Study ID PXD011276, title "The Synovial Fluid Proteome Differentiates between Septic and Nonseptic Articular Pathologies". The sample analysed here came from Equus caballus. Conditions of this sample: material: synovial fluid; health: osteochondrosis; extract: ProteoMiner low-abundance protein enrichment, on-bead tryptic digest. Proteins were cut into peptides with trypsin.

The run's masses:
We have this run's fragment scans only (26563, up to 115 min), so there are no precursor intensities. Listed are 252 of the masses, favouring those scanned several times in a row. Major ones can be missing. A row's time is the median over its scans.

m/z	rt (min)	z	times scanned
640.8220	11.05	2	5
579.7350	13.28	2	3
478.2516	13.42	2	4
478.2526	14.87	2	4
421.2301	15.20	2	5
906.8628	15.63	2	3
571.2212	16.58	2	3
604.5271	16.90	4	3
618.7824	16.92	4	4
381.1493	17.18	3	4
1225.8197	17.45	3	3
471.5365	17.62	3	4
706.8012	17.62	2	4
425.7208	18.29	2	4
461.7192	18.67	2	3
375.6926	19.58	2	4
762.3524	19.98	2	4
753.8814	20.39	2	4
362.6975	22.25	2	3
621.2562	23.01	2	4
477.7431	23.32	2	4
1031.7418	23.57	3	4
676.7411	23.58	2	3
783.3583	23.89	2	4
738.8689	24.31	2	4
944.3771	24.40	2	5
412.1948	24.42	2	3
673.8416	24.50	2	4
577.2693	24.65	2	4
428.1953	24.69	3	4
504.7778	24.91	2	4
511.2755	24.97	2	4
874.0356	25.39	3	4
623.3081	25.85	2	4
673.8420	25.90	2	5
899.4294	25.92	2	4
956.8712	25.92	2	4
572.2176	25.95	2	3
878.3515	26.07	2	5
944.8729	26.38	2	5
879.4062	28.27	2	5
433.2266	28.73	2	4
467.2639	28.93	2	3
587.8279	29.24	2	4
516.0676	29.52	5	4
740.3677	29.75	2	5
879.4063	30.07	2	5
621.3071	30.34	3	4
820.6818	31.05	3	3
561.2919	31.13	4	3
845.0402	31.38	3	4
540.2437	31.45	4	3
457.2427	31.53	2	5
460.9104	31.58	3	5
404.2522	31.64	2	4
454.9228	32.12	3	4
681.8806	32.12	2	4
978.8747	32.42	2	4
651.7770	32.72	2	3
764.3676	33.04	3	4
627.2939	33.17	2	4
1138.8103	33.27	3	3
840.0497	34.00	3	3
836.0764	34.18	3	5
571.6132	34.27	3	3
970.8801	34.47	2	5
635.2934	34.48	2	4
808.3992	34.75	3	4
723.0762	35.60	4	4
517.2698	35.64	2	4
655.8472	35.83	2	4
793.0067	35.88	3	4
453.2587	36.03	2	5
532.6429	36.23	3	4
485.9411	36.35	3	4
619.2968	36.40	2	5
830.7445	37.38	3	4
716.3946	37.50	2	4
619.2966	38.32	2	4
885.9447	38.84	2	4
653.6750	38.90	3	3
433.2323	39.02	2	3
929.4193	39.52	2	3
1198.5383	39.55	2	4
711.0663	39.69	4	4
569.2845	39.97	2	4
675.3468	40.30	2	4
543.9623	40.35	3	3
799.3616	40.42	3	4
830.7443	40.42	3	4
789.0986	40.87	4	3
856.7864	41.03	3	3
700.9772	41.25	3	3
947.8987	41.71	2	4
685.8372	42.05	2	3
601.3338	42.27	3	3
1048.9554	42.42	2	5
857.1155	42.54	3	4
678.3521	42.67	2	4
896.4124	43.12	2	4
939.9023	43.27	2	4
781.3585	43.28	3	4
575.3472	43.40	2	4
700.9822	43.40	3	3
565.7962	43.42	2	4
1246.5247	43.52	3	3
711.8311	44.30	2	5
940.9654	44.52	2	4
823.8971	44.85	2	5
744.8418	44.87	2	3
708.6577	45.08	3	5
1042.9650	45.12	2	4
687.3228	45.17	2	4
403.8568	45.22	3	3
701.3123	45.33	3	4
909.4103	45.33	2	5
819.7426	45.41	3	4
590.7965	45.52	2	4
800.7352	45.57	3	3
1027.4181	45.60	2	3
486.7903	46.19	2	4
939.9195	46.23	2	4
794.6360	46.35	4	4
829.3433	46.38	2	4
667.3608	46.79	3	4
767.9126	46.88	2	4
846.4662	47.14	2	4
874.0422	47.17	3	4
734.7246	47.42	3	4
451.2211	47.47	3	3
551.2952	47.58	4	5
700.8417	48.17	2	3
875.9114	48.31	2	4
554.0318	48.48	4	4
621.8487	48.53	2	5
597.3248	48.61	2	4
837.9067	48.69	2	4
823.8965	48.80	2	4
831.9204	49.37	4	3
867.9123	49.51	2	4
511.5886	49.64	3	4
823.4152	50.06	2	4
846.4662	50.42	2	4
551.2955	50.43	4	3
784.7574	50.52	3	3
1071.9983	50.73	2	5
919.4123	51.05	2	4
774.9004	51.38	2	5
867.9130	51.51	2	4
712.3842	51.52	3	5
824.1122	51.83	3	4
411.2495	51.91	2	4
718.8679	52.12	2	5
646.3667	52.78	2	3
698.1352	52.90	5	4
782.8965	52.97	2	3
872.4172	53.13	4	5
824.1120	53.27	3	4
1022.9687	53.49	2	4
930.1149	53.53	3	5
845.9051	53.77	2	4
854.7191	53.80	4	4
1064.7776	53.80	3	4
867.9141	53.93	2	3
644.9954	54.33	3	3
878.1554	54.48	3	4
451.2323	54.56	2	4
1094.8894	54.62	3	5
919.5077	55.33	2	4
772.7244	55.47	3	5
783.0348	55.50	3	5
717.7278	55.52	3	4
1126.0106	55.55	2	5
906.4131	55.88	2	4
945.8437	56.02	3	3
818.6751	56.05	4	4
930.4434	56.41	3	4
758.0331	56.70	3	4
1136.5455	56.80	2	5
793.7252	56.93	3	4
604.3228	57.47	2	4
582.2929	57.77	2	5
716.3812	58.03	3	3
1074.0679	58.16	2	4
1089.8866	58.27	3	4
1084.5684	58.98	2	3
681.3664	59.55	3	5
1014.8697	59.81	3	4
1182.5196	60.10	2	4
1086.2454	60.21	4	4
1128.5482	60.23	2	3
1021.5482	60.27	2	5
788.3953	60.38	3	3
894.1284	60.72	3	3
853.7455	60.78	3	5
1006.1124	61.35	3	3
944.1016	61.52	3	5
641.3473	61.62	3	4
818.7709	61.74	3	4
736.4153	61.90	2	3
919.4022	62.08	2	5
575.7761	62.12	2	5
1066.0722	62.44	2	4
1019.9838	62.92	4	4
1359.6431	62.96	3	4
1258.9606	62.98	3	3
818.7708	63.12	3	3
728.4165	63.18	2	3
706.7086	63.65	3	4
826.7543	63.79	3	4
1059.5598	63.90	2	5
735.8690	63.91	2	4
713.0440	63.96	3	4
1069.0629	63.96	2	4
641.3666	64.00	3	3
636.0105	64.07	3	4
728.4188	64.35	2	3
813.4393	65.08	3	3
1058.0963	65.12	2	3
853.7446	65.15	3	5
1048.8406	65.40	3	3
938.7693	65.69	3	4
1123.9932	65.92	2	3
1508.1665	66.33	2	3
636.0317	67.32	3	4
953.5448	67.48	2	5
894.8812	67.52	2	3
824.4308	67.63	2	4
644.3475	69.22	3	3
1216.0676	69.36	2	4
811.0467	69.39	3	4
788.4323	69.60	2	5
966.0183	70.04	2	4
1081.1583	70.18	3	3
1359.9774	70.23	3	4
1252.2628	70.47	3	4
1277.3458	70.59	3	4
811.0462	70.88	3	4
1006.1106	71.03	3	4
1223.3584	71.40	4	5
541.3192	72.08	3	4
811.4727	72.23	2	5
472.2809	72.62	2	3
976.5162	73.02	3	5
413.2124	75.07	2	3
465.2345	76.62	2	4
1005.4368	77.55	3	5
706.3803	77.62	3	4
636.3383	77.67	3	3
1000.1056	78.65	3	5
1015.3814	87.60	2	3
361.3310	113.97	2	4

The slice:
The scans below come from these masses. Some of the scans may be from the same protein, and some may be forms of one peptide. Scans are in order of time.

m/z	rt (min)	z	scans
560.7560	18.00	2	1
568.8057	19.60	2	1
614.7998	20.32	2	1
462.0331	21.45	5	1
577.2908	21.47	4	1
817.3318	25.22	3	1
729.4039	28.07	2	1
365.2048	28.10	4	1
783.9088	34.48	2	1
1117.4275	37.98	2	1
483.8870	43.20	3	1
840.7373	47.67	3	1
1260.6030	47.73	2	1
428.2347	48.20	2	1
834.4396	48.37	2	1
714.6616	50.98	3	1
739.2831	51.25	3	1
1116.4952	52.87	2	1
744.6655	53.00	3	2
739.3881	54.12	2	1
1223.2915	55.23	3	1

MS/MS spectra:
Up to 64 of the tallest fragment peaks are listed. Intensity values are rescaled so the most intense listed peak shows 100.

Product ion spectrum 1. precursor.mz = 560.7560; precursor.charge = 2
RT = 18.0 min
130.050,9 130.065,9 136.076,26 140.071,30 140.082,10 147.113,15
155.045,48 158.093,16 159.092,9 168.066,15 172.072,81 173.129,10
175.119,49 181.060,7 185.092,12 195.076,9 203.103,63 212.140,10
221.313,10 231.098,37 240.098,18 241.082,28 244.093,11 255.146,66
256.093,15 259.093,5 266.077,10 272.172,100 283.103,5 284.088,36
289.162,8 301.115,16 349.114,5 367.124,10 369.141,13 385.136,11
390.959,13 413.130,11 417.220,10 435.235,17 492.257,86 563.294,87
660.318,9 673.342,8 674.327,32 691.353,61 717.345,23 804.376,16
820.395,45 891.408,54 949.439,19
Putative IDs:
#1 GNEEQAGYPR, 0.99
Source protein: Stromelysin-1 (MMP3, Q28397)
Fragment assignments:
175.119 → y1
272.172 → y2
435.235 → y3
492.257 → y4
563.294 → y5
691.353 → y6
820.395 → y7
949.439 → y8
172.072 → b2
301.115 → b3
158.093 → y1-NH3
255.146 → y2-NH3
674.327 → y6-NH3
155.045 → b2-NH3
283.103 → b3-H2O
284.088 → b3-NH3
413.130 → b4-NH3
231.098 → internal EE-CO
241.082 → internal EE-H2O
244.093 → internal NE
259.093 → internal EE
136.076 → Imm-Y

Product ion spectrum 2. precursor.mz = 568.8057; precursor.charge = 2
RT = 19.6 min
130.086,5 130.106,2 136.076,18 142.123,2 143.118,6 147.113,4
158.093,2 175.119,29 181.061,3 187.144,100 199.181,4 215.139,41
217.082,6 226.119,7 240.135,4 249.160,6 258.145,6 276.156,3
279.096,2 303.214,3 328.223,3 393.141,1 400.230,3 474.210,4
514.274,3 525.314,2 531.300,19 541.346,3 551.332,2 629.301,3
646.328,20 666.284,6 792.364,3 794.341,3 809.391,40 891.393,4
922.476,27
Putative IDs:
#1 TLIYGD[+57.0215]NKR, 0.70
Source protein: Immmunoglobulin lambda light chain variable region (IGL, A0A0A1E532) (or a close relative), if the peptide is right
Fragment assignments:
175.119 → y1
303.214 → y2
646.328 → y5
809.391 → y6
922.476 → y7
215.139 → b2
328.223 → b3
158.093 → y1-NH3
400.230 → y3-NH3
629.301 → y5-NH3
792.364 → y6-NH3
187.144 → a2
393.141 → internal YGD[+57.0215]
136.076 → Imm-Y

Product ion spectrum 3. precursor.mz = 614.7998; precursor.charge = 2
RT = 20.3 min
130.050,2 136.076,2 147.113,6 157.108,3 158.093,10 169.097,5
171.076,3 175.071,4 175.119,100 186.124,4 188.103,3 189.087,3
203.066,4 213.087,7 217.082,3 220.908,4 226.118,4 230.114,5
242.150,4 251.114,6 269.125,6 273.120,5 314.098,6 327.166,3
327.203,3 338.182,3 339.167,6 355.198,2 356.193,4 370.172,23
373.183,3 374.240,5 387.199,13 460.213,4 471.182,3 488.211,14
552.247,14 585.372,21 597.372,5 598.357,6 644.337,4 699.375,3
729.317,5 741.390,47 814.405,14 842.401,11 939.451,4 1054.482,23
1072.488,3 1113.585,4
Putative IDs:
#1 DSERPSGIPDR, 0.99
Source protein: Immmunoglobulin lambda light chain variable region (IGL, A0A0A1E417)
Fragment assignments:
175.119 → y1
387.199 → y3
644.337 → y6
741.390 → y7
203.066 → b2
488.211 → b4
729.317 → b7
842.401 → b8
939.451 → b9
1054.482 → b10
157.108 → y1-H2O
158.093 → y1-NH3
273.120 → y2-NH3
370.172 → y3-NH3
314.098 → b3-H2O
471.182 → b4-NH3
175.071 → a2
460.213 → a4
814.405 → a8
189.087 → internal SE-CO
213.087 → internal PD
217.082 → internal SE
355.198 → internal PSGI
373.183 → internal SER

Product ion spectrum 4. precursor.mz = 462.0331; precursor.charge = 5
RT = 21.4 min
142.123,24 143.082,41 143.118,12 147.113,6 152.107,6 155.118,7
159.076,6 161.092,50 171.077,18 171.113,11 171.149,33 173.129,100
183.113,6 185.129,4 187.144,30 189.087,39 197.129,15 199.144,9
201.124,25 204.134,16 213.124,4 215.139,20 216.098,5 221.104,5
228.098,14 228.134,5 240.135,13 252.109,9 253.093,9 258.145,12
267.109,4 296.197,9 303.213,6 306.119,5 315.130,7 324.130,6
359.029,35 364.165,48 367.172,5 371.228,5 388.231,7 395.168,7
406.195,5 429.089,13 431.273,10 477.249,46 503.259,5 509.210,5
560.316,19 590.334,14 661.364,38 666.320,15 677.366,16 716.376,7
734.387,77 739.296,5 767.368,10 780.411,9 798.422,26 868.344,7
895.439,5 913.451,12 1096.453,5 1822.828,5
Putative IDs:
#1 ITVVAGEHNTEEIDHTEQKR, 0.90
Source protein: Coagulation factor IX (F9, F6RFT9)
Fragment assignments:
303.213 → y2
431.273 → y3
560.316 → y4
661.364 → y5
798.422 → y6
913.451 → y7
1822.828 → y15
215.139 → b2
780.411 → y6-H2O
895.439 → y7-H2O
197.129 → b2-H2O
296.197 → b3-H2O
503.259 → b10-NH3(2+)
187.144 → a2
Looks chimeric with: STGSIIC[+57.0215]GK/2 at m/z 461.74, with y1 147.113, b2 189.087, y2 204.134, y3 364.165, y4 477.249, y5 590.334, y6 677.366, y7 734.387

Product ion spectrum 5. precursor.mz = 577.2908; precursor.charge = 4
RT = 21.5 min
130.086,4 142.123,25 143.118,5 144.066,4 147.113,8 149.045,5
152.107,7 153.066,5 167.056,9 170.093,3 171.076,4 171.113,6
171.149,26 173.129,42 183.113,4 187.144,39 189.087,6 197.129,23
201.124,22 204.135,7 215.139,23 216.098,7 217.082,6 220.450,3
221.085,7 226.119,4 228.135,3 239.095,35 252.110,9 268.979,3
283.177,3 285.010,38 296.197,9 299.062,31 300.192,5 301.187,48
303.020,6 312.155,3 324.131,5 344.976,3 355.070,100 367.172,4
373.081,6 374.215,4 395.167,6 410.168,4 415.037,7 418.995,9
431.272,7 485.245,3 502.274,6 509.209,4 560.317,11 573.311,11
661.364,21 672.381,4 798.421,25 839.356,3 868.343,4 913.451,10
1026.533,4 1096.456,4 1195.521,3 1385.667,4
The same neutral mass as scan 4, at another charge and at about the same time. The peaks in common include scan 4's b2, y3, y4, y5, y6 and y7.
Putative IDs:
#1 ITVVAGEHNTEEIDHTEQKR, 0.90
Source protein: Coagulation factor IX (F9, F6RFT9)
Fragment assignments:
431.272 → y3
560.317 → y4
661.364 → y5
798.421 → y6
913.451 → y7
1026.533 → y8
1385.667 → y11
215.139 → b2
197.129 → b2-H2O
296.197 → b3-H2O
187.144 → a2
228.135 → internal VAG
300.192 → internal TVV
324.131 → internal GEH
395.167 → internal AGEH

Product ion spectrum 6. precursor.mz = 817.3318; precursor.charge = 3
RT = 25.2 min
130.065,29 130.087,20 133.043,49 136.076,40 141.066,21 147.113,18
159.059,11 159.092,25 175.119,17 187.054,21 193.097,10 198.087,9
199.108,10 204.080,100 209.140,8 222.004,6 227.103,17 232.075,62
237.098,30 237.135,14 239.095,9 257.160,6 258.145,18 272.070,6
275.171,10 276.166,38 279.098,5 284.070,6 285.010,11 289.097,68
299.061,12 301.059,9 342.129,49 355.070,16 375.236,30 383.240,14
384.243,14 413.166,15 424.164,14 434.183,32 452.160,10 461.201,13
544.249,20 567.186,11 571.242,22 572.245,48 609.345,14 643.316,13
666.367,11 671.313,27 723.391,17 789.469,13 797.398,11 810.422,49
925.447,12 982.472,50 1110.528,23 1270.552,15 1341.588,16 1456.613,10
Putative IDs:
#1 C[+57.0215]AGYDSNPEDAC[+57.0215]QGDSGGPHVTR, 0.99
Source protein: Coagulation factor X (F10, F6TDH5)
Fragment assignments:
175.119 → y1
276.166 → y2
375.236 → y3
609.345 → y5
666.367 → y6
723.391 → y7
810.422 → y8
925.447 → y9
982.472 → y10
1110.528 → y11
1270.552 → y12
1341.588 → y13
1456.613 → y14
232.075 → b2
289.097 → b3
452.160 → b4
567.186 → b5
133.043 → a1
204.080 → a2
424.164 → a4
199.108 → internal PE-CO
209.140 → internal HV-CO
227.103 → internal PE
237.135 → internal HV
279.098 → internal YD
342.129 → internal PED
413.166 → internal PEDA
136.076 → Imm-Y

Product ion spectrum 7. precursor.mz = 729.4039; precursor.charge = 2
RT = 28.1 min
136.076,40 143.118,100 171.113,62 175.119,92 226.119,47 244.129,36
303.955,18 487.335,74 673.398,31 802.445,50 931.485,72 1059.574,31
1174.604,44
Putative IDs:
#1 GILDKEEADAIKR, 0.99
Source protein: Secretogranin-3 (SCG3, A0A9L0RZR1)
Fragment assignments:
175.119 → y1
487.335 → y4
673.398 → y6
802.445 → y7
931.485 → y8
1059.574 → y9
1174.604 → y10
171.113 → b2
143.118 → a2
244.129 → internal DK

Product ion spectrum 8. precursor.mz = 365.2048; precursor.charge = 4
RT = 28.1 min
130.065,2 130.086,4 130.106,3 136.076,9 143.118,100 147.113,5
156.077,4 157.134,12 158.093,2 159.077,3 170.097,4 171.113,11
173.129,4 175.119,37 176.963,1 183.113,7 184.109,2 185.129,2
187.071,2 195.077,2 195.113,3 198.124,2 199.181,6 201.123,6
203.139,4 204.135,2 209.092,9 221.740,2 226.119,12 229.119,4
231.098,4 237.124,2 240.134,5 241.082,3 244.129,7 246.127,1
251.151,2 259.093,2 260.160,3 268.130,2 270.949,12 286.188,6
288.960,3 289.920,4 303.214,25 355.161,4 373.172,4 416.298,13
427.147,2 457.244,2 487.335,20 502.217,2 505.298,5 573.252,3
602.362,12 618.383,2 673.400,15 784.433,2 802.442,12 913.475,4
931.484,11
The same neutral mass as scan 7, in a different charge state and at about the same time. Shared peaks include scan 7's b2, y1, y4, y6, y7 and y8.
Putative IDs:
#1 GILDKEEADAIKR, 0.99
Source protein: Secretogranin-3 (SCG3, A0A9L0RZR1)
Fragment assignments:
175.119 → y1
303.214 → y2
416.298 → y3
487.335 → y4
602.362 → y5
673.400 → y6
802.442 → y7
931.484 → y8
171.113 → b2
158.093 → y1-NH3
286.188 → y2-NH3
784.433 → y7-H2O
913.475 → y8-H2O
457.244 → y8-H2O(2+)
143.118 → a2
157.134 → internal AI-CO
159.077 → internal AD-CO
185.129 → internal AI
187.071 → internal AD
201.123 → internal LD-CO
229.119 → internal LD
231.098 → internal EE-CO
241.082 → internal EE-H2O
244.129 → internal DK
259.093 → internal EE
355.161 → internal DKE-H2O
373.172 → internal DKE
502.217 → internal DKEE

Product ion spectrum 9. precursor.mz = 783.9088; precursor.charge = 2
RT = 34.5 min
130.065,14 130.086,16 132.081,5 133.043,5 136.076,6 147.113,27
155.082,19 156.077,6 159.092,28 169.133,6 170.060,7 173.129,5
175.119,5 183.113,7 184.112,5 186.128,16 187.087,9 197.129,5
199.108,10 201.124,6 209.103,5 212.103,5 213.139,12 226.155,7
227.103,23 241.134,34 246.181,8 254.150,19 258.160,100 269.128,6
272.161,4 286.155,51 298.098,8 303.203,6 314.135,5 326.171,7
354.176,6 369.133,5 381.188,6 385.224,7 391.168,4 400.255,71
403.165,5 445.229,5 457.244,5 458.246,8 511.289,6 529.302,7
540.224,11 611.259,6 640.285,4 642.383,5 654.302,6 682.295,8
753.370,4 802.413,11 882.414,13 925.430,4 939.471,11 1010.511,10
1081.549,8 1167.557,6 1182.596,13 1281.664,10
Putative IDs:
#1 WVVTAAHC[+57.0215]IEPGVK, 0.99
Source protein: Coagulation factor IX (F9, F6RFT9)
Fragment assignments:
147.113 → y1
246.181 → y2
303.203 → y3
400.255 → y4
529.302 → y5
642.383 → y6
802.413 → y7
939.471 → y8
1010.511 → y9
1081.549 → y10
1182.596 → y11
1281.664 → y12
286.155 → b2
385.224 → b3
925.430 → b8
1167.557 → b10
130.086 → y1-NH3
511.289 → y5-H2O
258.160 → a2
155.082 → internal PG
173.129 → internal VT-CO
183.113 → internal VT-H2O
199.108 → internal EP-CO
201.124 → internal VT
209.103 → internal AH
227.103 → internal EP
254.150 → internal PGV
272.161 → internal VTA
298.098 → internal HC[+57.0215]
369.133 → internal AHC[+57.0215]
381.188 → internal TAAH
403.165 → internal C[+57.0215]IE
540.224 → internal HC[+57.0215]IE
133.043 → Imm-C(cam)
159.092 → Imm-W

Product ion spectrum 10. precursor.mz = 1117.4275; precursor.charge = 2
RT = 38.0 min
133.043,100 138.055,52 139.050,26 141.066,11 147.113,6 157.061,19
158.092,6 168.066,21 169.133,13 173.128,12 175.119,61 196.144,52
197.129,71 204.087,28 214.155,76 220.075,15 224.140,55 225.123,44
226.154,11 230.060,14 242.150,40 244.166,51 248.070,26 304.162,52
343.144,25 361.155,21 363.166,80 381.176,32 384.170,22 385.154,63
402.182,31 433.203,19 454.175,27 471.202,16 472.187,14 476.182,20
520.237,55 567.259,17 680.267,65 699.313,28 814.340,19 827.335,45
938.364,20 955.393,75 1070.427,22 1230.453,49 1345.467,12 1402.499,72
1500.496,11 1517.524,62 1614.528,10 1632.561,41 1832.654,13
Putative IDs:
#1 QLC[+57.0215]SLDN[+0.9840]GDC[+57.0215]DQFC[+57.0215]SEER, 0.99
Source protein: Coagulation factor X (F10, F6TDH5)
Fragment assignments:
175.119 → y1
304.162 → y2
433.203 → y3
520.237 → y4
680.267 → y5
827.335 → y6
955.393 → y7
1070.427 → y8
1230.453 → y9
1345.467 → y10
1402.499 → y11
1517.524 → y12
1632.561 → y13
242.150 → b2
402.182 → b3
158.092 → y1-NH3
938.364 → y7-NH3
1500.496 → y12-NH3
224.140 → b2-H2O
225.123 → b2-NH3
384.170 → b3-H2O
385.154 → b3-NH3
471.202 → b4-H2O
472.187 → b4-NH3
699.313 → b6-H2O
814.340 → b7-H2O
214.155 → a2
220.075 → internal C[+57.0215]S-CO
230.060 → internal C[+57.0215]S-H2O
248.070 → internal C[+57.0215]S
343.144 → internal LC[+57.0215]S-H2O
361.155 → internal LC[+57.0215]S
476.182 → internal C[+57.0215]SLD
133.043 → Imm-C(cam)

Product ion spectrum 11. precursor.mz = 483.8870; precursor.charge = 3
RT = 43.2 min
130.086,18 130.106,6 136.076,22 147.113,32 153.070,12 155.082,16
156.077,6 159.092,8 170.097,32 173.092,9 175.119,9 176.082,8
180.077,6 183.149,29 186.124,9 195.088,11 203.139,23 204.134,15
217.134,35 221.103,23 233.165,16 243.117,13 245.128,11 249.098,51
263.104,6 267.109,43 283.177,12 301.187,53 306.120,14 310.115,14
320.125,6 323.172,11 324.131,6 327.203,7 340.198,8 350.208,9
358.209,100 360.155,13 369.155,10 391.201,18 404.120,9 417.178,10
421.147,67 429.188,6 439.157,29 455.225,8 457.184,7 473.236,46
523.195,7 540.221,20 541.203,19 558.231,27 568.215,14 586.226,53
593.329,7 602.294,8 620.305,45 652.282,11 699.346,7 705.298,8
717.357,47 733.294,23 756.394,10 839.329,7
Putative IDs:
#1 EHGDFFPFDGPGK, 0.99
Source protein: Stromelysin-1 (MMP3, Q28397)
Fragment assignments:
147.113 → y1
204.134 → y2
301.187 → y3
358.209 → y4
473.236 → y5
620.305 → y6
717.357 → y7
267.109 → b2
324.131 → b3
439.157 → b4
586.226 → b5
733.294 → b6
130.086 → y1-NH3
186.124 → y2-H2O
283.177 → y3-H2O
340.198 → y4-H2O
455.225 → y5-H2O
602.294 → y6-H2O
699.346 → y7-H2O
249.098 → b2-H2O
306.120 → b3-H2O
421.147 → b4-H2O
568.215 → b5-H2O
558.231 → a5
705.298 → a6
155.082 → internal GP
195.088 → internal HG
217.134 → internal FP-CO
245.128 → internal FP
263.104 → internal DF
310.115 → internal HGD
320.125 → internal GDF
360.155 → internal PFD
417.178 → internal PFDG
457.184 → internal HGDF

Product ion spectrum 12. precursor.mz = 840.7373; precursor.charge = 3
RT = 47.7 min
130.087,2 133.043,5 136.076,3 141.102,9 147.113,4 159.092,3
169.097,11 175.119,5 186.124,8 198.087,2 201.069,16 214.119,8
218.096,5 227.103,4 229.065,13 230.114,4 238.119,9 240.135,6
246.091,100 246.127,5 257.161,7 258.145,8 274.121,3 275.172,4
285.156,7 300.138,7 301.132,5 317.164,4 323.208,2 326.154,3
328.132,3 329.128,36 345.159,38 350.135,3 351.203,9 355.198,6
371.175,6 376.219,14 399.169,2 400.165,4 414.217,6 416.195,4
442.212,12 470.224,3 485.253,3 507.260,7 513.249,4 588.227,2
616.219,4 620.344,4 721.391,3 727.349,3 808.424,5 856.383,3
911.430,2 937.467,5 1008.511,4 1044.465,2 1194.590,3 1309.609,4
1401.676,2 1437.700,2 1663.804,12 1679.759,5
Putative IDs:
#1 MNVAPAC[+57.0215]LPEKDWAESTLMTQK, 0.99
Source protein: Coagulation factor X (F10, F6TDH5)
Fragment assignments:
147.113 → y1
275.172 → y2
376.219 → y3
507.260 → y4
620.344 → y5
721.391 → y6
808.424 → y7
937.467 → y8
1008.511 → y9
1194.590 → y10
1309.609 → y11
1437.700 → y12
1663.804 → y14
246.091 → b2
345.159 → b3
416.195 → b4
513.249 → b5
130.087 → y1-NH3
257.161 → y2-H2O
258.145 → y2-NH3
229.065 → b2-NH3
328.132 → b3-NH3
399.169 → b4-NH3
218.096 → a2
317.164 → a3
485.253 → a5
141.102 → internal AP-CO
169.097 → internal AP
186.124 → internal NV-CO
214.119 → internal NV
227.103 → internal PE
230.114 → internal TQ
240.135 → internal APA
246.127 → internal C[+57.0215]L-CO
274.121 → internal C[+57.0215]L
285.156 → internal NVA
329.128 → internal PAC[+57.0215]
355.198 → internal PEK
371.175 → internal C[+57.0215]LP
400.165 → internal APAC[+57.0215]
442.212 → internal PAC[+57.0215]L
470.224 → internal PEKD
133.043 → Imm-C(cam)
159.092 → Imm-W

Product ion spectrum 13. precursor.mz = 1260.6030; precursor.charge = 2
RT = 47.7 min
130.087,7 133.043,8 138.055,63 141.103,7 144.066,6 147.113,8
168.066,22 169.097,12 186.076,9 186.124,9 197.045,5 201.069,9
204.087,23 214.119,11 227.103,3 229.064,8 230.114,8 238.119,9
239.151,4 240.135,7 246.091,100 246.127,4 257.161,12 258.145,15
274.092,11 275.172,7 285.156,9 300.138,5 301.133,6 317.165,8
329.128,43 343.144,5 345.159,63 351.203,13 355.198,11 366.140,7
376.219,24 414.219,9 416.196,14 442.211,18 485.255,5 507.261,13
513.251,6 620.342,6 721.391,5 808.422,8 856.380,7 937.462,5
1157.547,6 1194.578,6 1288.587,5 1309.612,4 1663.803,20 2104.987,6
Same neutral mass as scan 12, at another charge and at about the same time. Shared peaks include that scan's y4, y5, y6, y7, y8, y10, y11 and y14.
Putative IDs:
#1 MNVAPAC[+57.0215]LPEKDWAESTLMTQK, 0.99
Source protein: Coagulation factor X (F10, F6TDH5)
Fragment assignments:
147.113 → y1
275.172 → y2
376.219 → y3
507.261 → y4
620.342 → y5
721.391 → y6
808.422 → y7
937.462 → y8
1194.578 → y10
1309.612 → y11
1663.803 → y14
2104.987 → y18
246.091 → b2
345.159 → b3
416.196 → b4
513.251 → b5
130.087 → y1-NH3
257.161 → y2-H2O
258.145 → y2-NH3
229.064 → b2-NH3
317.165 → a3
485.255 → a5
141.103 → internal AP-CO
169.097 → internal AP
186.124 → internal NV-CO
214.119 → internal NV
227.103 → internal PE
230.114 → internal TQ
240.135 → internal APA
285.156 → internal NVA
329.128 → internal PAC[+57.0215]
355.198 → internal PEK
442.211 → internal PAC[+57.0215]L
133.043 → Imm-C(cam)

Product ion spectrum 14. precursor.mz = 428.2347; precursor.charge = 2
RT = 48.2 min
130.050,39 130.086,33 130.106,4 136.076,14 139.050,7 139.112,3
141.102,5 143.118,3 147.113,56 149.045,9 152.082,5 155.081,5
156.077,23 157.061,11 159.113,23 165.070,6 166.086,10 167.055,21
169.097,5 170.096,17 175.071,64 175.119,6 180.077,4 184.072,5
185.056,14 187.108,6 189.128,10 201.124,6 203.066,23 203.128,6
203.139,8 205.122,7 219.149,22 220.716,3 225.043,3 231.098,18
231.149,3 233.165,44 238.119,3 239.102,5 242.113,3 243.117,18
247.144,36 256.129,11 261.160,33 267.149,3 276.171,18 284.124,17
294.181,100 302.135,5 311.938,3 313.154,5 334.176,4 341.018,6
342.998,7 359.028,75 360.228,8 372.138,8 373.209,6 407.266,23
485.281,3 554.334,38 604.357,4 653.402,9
Putative IDs:
#1 DSVFIFK, 0.99
Source protein: Stromelysin-1 (MMP3, Q28397)
Fragment assignments:
147.113 → y1
294.181 → y2
407.266 → y3
554.334 → y4
653.402 → y5
203.066 → b2
302.135 → b3
130.086 → y1-NH3
276.171 → y2-H2O
185.056 → b2-H2O
284.124 → b3-H2O
175.071 → a2
334.176 → internal SVF
360.228 → internal VFI

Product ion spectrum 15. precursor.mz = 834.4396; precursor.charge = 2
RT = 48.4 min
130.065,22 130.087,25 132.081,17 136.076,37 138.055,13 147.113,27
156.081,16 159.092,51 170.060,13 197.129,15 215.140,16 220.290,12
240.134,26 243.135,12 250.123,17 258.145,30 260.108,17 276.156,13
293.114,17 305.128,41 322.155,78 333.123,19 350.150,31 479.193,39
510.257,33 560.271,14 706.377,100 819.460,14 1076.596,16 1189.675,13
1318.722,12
Putative IDs:
#1 WYEIEKIPVSFEK, 0.99
Source protein: Apolipoprotein D (APOD, A0A9L0SZP4)
Fragment assignments:
147.113 → y1
276.156 → y2
510.257 → y4
706.377 → y6
819.460 → y7
1076.596 → y9
1189.675 → y10
1318.722 → y11
350.150 → b2
479.193 → b3
130.087 → y1-NH3
258.145 → y2-H2O
322.155 → a2
197.129 → internal PV
215.140 → internal EI-CO
243.135 → internal EI
293.114 → internal YE
560.271 → internal PVSFE
136.076 → Imm-Y
159.092 → Imm-W

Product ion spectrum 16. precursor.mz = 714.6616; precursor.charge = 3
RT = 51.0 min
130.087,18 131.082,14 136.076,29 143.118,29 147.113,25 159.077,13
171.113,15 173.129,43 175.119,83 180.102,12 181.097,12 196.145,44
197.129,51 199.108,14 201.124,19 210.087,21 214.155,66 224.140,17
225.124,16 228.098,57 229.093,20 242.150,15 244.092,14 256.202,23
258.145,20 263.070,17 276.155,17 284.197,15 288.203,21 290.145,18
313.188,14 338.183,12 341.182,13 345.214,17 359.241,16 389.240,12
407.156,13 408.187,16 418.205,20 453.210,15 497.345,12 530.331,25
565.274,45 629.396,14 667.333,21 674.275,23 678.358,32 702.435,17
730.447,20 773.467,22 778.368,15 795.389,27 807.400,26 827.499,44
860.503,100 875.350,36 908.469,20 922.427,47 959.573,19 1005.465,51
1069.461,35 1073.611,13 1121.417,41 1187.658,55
Putative IDs:
#1 SARDEDSNMDLLQDYLEK, 0.99
Source protein: Stromelysin-1 (MMP3, Q28397)
Fragment assignments:
147.113 → y1
276.155 → y2
389.240 → y3
667.333 → y5
795.389 → y6
908.469 → y7
159.077 → b2
674.275 → b6
875.350 → b8
1121.417 → b10
130.087 → y1-NH3
258.145 → y2-H2O
778.368 → y6-NH3
131.082 → a2
136.076 → Imm-Y
Looks chimeric with: ASSIM[+15.9949]DELFQDR/2 at m/z 714.33, with y1 175.119, y2 290.145, y3 418.205, y4 565.274, y5 678.358, y6 807.400, y7 922.427, y8 1069.461

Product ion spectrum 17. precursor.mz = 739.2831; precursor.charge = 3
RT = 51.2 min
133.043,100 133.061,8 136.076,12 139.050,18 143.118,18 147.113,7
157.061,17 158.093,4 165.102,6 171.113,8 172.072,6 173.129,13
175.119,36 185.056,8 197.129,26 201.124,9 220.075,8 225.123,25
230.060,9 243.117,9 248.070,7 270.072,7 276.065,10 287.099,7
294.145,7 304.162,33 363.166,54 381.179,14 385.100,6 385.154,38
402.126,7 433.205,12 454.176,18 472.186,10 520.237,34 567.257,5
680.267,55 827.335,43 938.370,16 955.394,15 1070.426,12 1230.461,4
Compared with scan 10, the neutral mass is about 18.01 Da lighter. Shared peaks include scan 10's y2, y3, y4, y5, y6, y7, y8 and y9.
Putative IDs:
#1 [-17.0265]-QLC[+57.0215]SLDNGDC[+57.0215]DQFC[+57.0215]SEER, 0.99
Source protein: Coagulation factor X (F10, F6TDH5)
Fragment assignments:
175.119 → y1
304.162 → y2
433.205 → y3
520.237 → y4
680.267 → y5
827.335 → y6
955.394 → y7
1070.426 → y8
1230.461 → y9
225.123 → b2
385.154 → b3
472.186 → b4
158.093 → y1-NH3
938.370 → y7-NH3
454.176 → b4-H2O
567.257 → b5-H2O
197.129 → a2
172.072 → internal NG
173.129 → internal SL-CO
201.124 → internal SL
220.075 → internal C[+57.0215]S-CO
230.060 → internal C[+57.0215]S-H2O
248.070 → internal C[+57.0215]S
276.065 → internal DC[+57.0215]
287.099 → internal DNG
402.126 → internal DNGD
133.043 → Imm-C(cam)

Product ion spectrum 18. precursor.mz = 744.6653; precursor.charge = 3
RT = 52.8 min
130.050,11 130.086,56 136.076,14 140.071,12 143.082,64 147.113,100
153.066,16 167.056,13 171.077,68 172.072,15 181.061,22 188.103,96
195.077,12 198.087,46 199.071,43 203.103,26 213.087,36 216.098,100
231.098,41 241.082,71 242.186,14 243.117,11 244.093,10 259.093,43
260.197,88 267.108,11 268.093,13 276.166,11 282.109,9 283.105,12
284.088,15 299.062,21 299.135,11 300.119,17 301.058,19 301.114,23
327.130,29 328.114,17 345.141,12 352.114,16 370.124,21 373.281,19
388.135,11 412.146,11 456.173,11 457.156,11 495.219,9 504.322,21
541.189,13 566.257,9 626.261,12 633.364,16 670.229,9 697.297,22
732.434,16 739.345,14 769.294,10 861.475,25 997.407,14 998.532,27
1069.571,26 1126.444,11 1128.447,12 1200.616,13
Putative IDs:
#1 NTEEEEGNEMAHEVEMIIK, 0.99
Source protein: Coagulation factor X (F10, F6TDH5)
Fragment assignments:
147.113 → y1
260.197 → y2
373.281 → y3
504.322 → y4
633.364 → y5
732.434 → y6
861.475 → y7
998.532 → y8
1069.571 → y9
1200.616 → y10
216.098 → b2
345.141 → b3
130.086 → y1-NH3
242.186 → y2-H2O
198.087 → b2-H2O
199.071 → b2-NH3
327.130 → b3-H2O
328.114 → b3-NH3
456.173 → b4-H2O
457.156 → b4-NH3
188.103 → a2
172.072 → internal GN
203.103 → internal TE-CO
213.087 → internal TE-H2O
231.098 → internal TE
241.082 → internal EE-H2O
244.093 → internal NE
259.093 → internal EE
267.108 → internal HE
283.105 → internal EGN-H2O
301.114 → internal EGN
370.124 → internal EEE-H2O
388.135 → internal EEE
495.219 → internal HEVE

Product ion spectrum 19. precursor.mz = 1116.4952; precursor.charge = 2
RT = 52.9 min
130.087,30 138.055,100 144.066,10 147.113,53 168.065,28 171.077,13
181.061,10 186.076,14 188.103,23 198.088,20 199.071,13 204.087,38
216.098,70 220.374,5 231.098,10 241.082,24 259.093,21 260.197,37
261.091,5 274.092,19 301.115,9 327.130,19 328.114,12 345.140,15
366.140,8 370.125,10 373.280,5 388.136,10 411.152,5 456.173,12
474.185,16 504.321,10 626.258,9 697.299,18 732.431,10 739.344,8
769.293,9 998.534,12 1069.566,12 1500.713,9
Same neutral mass as scan 18, at another charge and at about the same time. Shared peaks include scan 18's b3, y1, y2, y3, y4, y6, y8 and y9.
Putative IDs:
#1 NTEEEEGNEMAHEVEMIIK, 0.99
Source protein: Coagulation factor X (F10, F6TDH5)
Fragment assignments:
147.113 → y1
260.197 → y2
373.280 → y3
504.321 → y4
732.431 → y6
998.534 → y8
1069.566 → y9
1500.713 → y13
216.098 → b2
345.140 → b3
474.185 → b4
130.087 → y1-NH3
198.088 → b2-H2O
199.071 → b2-NH3
327.130 → b3-H2O
328.114 → b3-NH3
456.173 → b4-H2O
188.103 → a2
231.098 → internal TE
241.082 → internal EE-H2O
259.093 → internal EE
261.091 → internal EM
301.115 → internal EGN
370.125 → internal EEE-H2O
388.136 → internal EEE

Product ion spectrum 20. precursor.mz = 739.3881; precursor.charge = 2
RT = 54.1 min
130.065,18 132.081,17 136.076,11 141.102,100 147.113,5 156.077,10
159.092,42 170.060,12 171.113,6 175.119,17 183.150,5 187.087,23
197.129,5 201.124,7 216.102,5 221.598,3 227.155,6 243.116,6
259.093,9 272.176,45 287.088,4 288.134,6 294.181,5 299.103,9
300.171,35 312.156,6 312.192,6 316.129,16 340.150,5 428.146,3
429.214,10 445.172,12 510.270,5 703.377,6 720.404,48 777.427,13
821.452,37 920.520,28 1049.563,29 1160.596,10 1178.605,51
Putative IDs:
#1 IWEEVTPLTFSR, 0.98
Source protein: Stromelysin-1 (MMP3, Q28397)
Fragment assignments:
175.119 → y1
510.270 → y4
720.404 → y6
821.452 → y7
920.520 → y8
1049.563 → y9
1178.605 → y10
300.171 → b2
429.214 → b3
703.377 → y6-NH3
1160.596 → y10-H2O
272.176 → a2
201.124 → internal VT
259.093 → internal EE
288.134 → internal WE-CO
294.181 → internal TPL-H2O
312.192 → internal TPL
316.129 → internal WE
445.172 → internal WEE
159.092 → Imm-W

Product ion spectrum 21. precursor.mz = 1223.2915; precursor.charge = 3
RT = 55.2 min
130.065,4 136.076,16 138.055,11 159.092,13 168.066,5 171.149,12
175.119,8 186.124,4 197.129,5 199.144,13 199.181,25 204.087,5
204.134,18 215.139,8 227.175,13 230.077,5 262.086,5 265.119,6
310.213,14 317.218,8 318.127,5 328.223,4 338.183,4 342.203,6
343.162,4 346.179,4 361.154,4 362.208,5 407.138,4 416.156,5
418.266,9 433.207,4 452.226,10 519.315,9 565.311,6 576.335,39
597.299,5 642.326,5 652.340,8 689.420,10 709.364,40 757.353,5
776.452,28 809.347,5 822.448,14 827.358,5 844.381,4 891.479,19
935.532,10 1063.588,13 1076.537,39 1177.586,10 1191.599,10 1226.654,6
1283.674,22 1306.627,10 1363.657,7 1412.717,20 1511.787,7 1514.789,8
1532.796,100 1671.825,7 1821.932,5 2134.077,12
Putative IDs:
#1 MLTPTFHFTNLEDFLDVMNEQANILVNKLEK picked at isotope +3, 0.30
#2 PVATGYGSKTSLASSMGRPM[+15.9949]TGTLQDGVARPMTAVR, 0.20
Source protein: Kallikrein B1 (KLKB1, A0A5F5PM23), if the peptide is right
Fragment assignments, taking the likeliest candidate:
822.448 → y14(2+)
346.179 → b3
1076.537 → b9
652.340 → b11(2+)
130.065 → y2-NH3(2+)

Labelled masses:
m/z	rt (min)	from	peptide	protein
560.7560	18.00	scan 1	GNEEQAGYPR	MMP3
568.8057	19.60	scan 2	TLIYGD[+57.0215]NKR (uncertain)	IGL (or a close relative), if the peptide is right
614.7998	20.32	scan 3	DSERPSGIPDR	IGL
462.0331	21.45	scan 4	ITVVAGEHNTEEIDHTEQKR	Coagulation factor IX (F6RFT9)
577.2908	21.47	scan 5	ITVVAGEHNTEEIDHTEQKR	Coagulation factor IX (F6RFT9)
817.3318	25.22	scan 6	C[+57.0215]AGYDSNPEDAC[+57.0215]QGDSGGPHVTR	F10
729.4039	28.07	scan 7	GILDKEEADAIKR	SCG3
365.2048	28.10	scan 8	GILDKEEADAIKR	SCG3
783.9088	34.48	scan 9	WVVTAAHC[+57.0215]IEPGVK	Coagulation factor IX (F6RFT9)
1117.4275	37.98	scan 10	QLC[+57.0215]SLDN[+0.9840]GDC[+57.0215]DQFC[+57.0215]SEER	F10
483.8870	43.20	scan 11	EHGDFFPFDGPGK	MMP3
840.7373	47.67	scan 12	MNVAPAC[+57.0215]LPEKDWAESTLMTQK	F10
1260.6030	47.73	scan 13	MNVAPAC[+57.0215]LPEKDWAESTLMTQK	F10
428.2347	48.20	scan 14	DSVFIFK	MMP3
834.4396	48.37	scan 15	WYEIEKIPVSFEK	APOD
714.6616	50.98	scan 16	SARDEDSNMDLLQDYLEK	MMP3
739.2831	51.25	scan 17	[-17.0265]-QLC[+57.0215]SLDNGDC[+57.0215]DQFC[+57.0215]SEER	F10
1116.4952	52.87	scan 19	NTEEEEGNEMAHEVEMIIK	F10
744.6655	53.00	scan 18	NTEEEEGNEMAHEVEMIIK	F10
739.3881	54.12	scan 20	IWEEVTPLTFSR	MMP3
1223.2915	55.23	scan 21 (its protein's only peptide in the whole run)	MLTPTFHFTNLEDFLDVMNEQANILVNKLEK picked at isotope +3 (only a guess)	KLKB1, if the peptide is right (rests on one peptide)

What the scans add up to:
- Scans 1, 11, 14, 16 and 20: 5 peptides of Stromelysin-1 (MMP3, Q28397). These scans cover residues 23-40, 140-151, 167-179, 350-356 and 365-374 of its 477 residues.
- Scans 4, 5 and 9: 2 peptides of Coagulation factor IX (F9, F6RFT9). These scans cover residues 257-290 of its 457 residues.
- Scans 6, 10, 12, 13, 17, 18 and 19: 4 peptides of Coagulation factor X (F10, F6TDH5). These scans cover residues 127-144, 293-311, 337-358 and 405-427 of its 485 residues.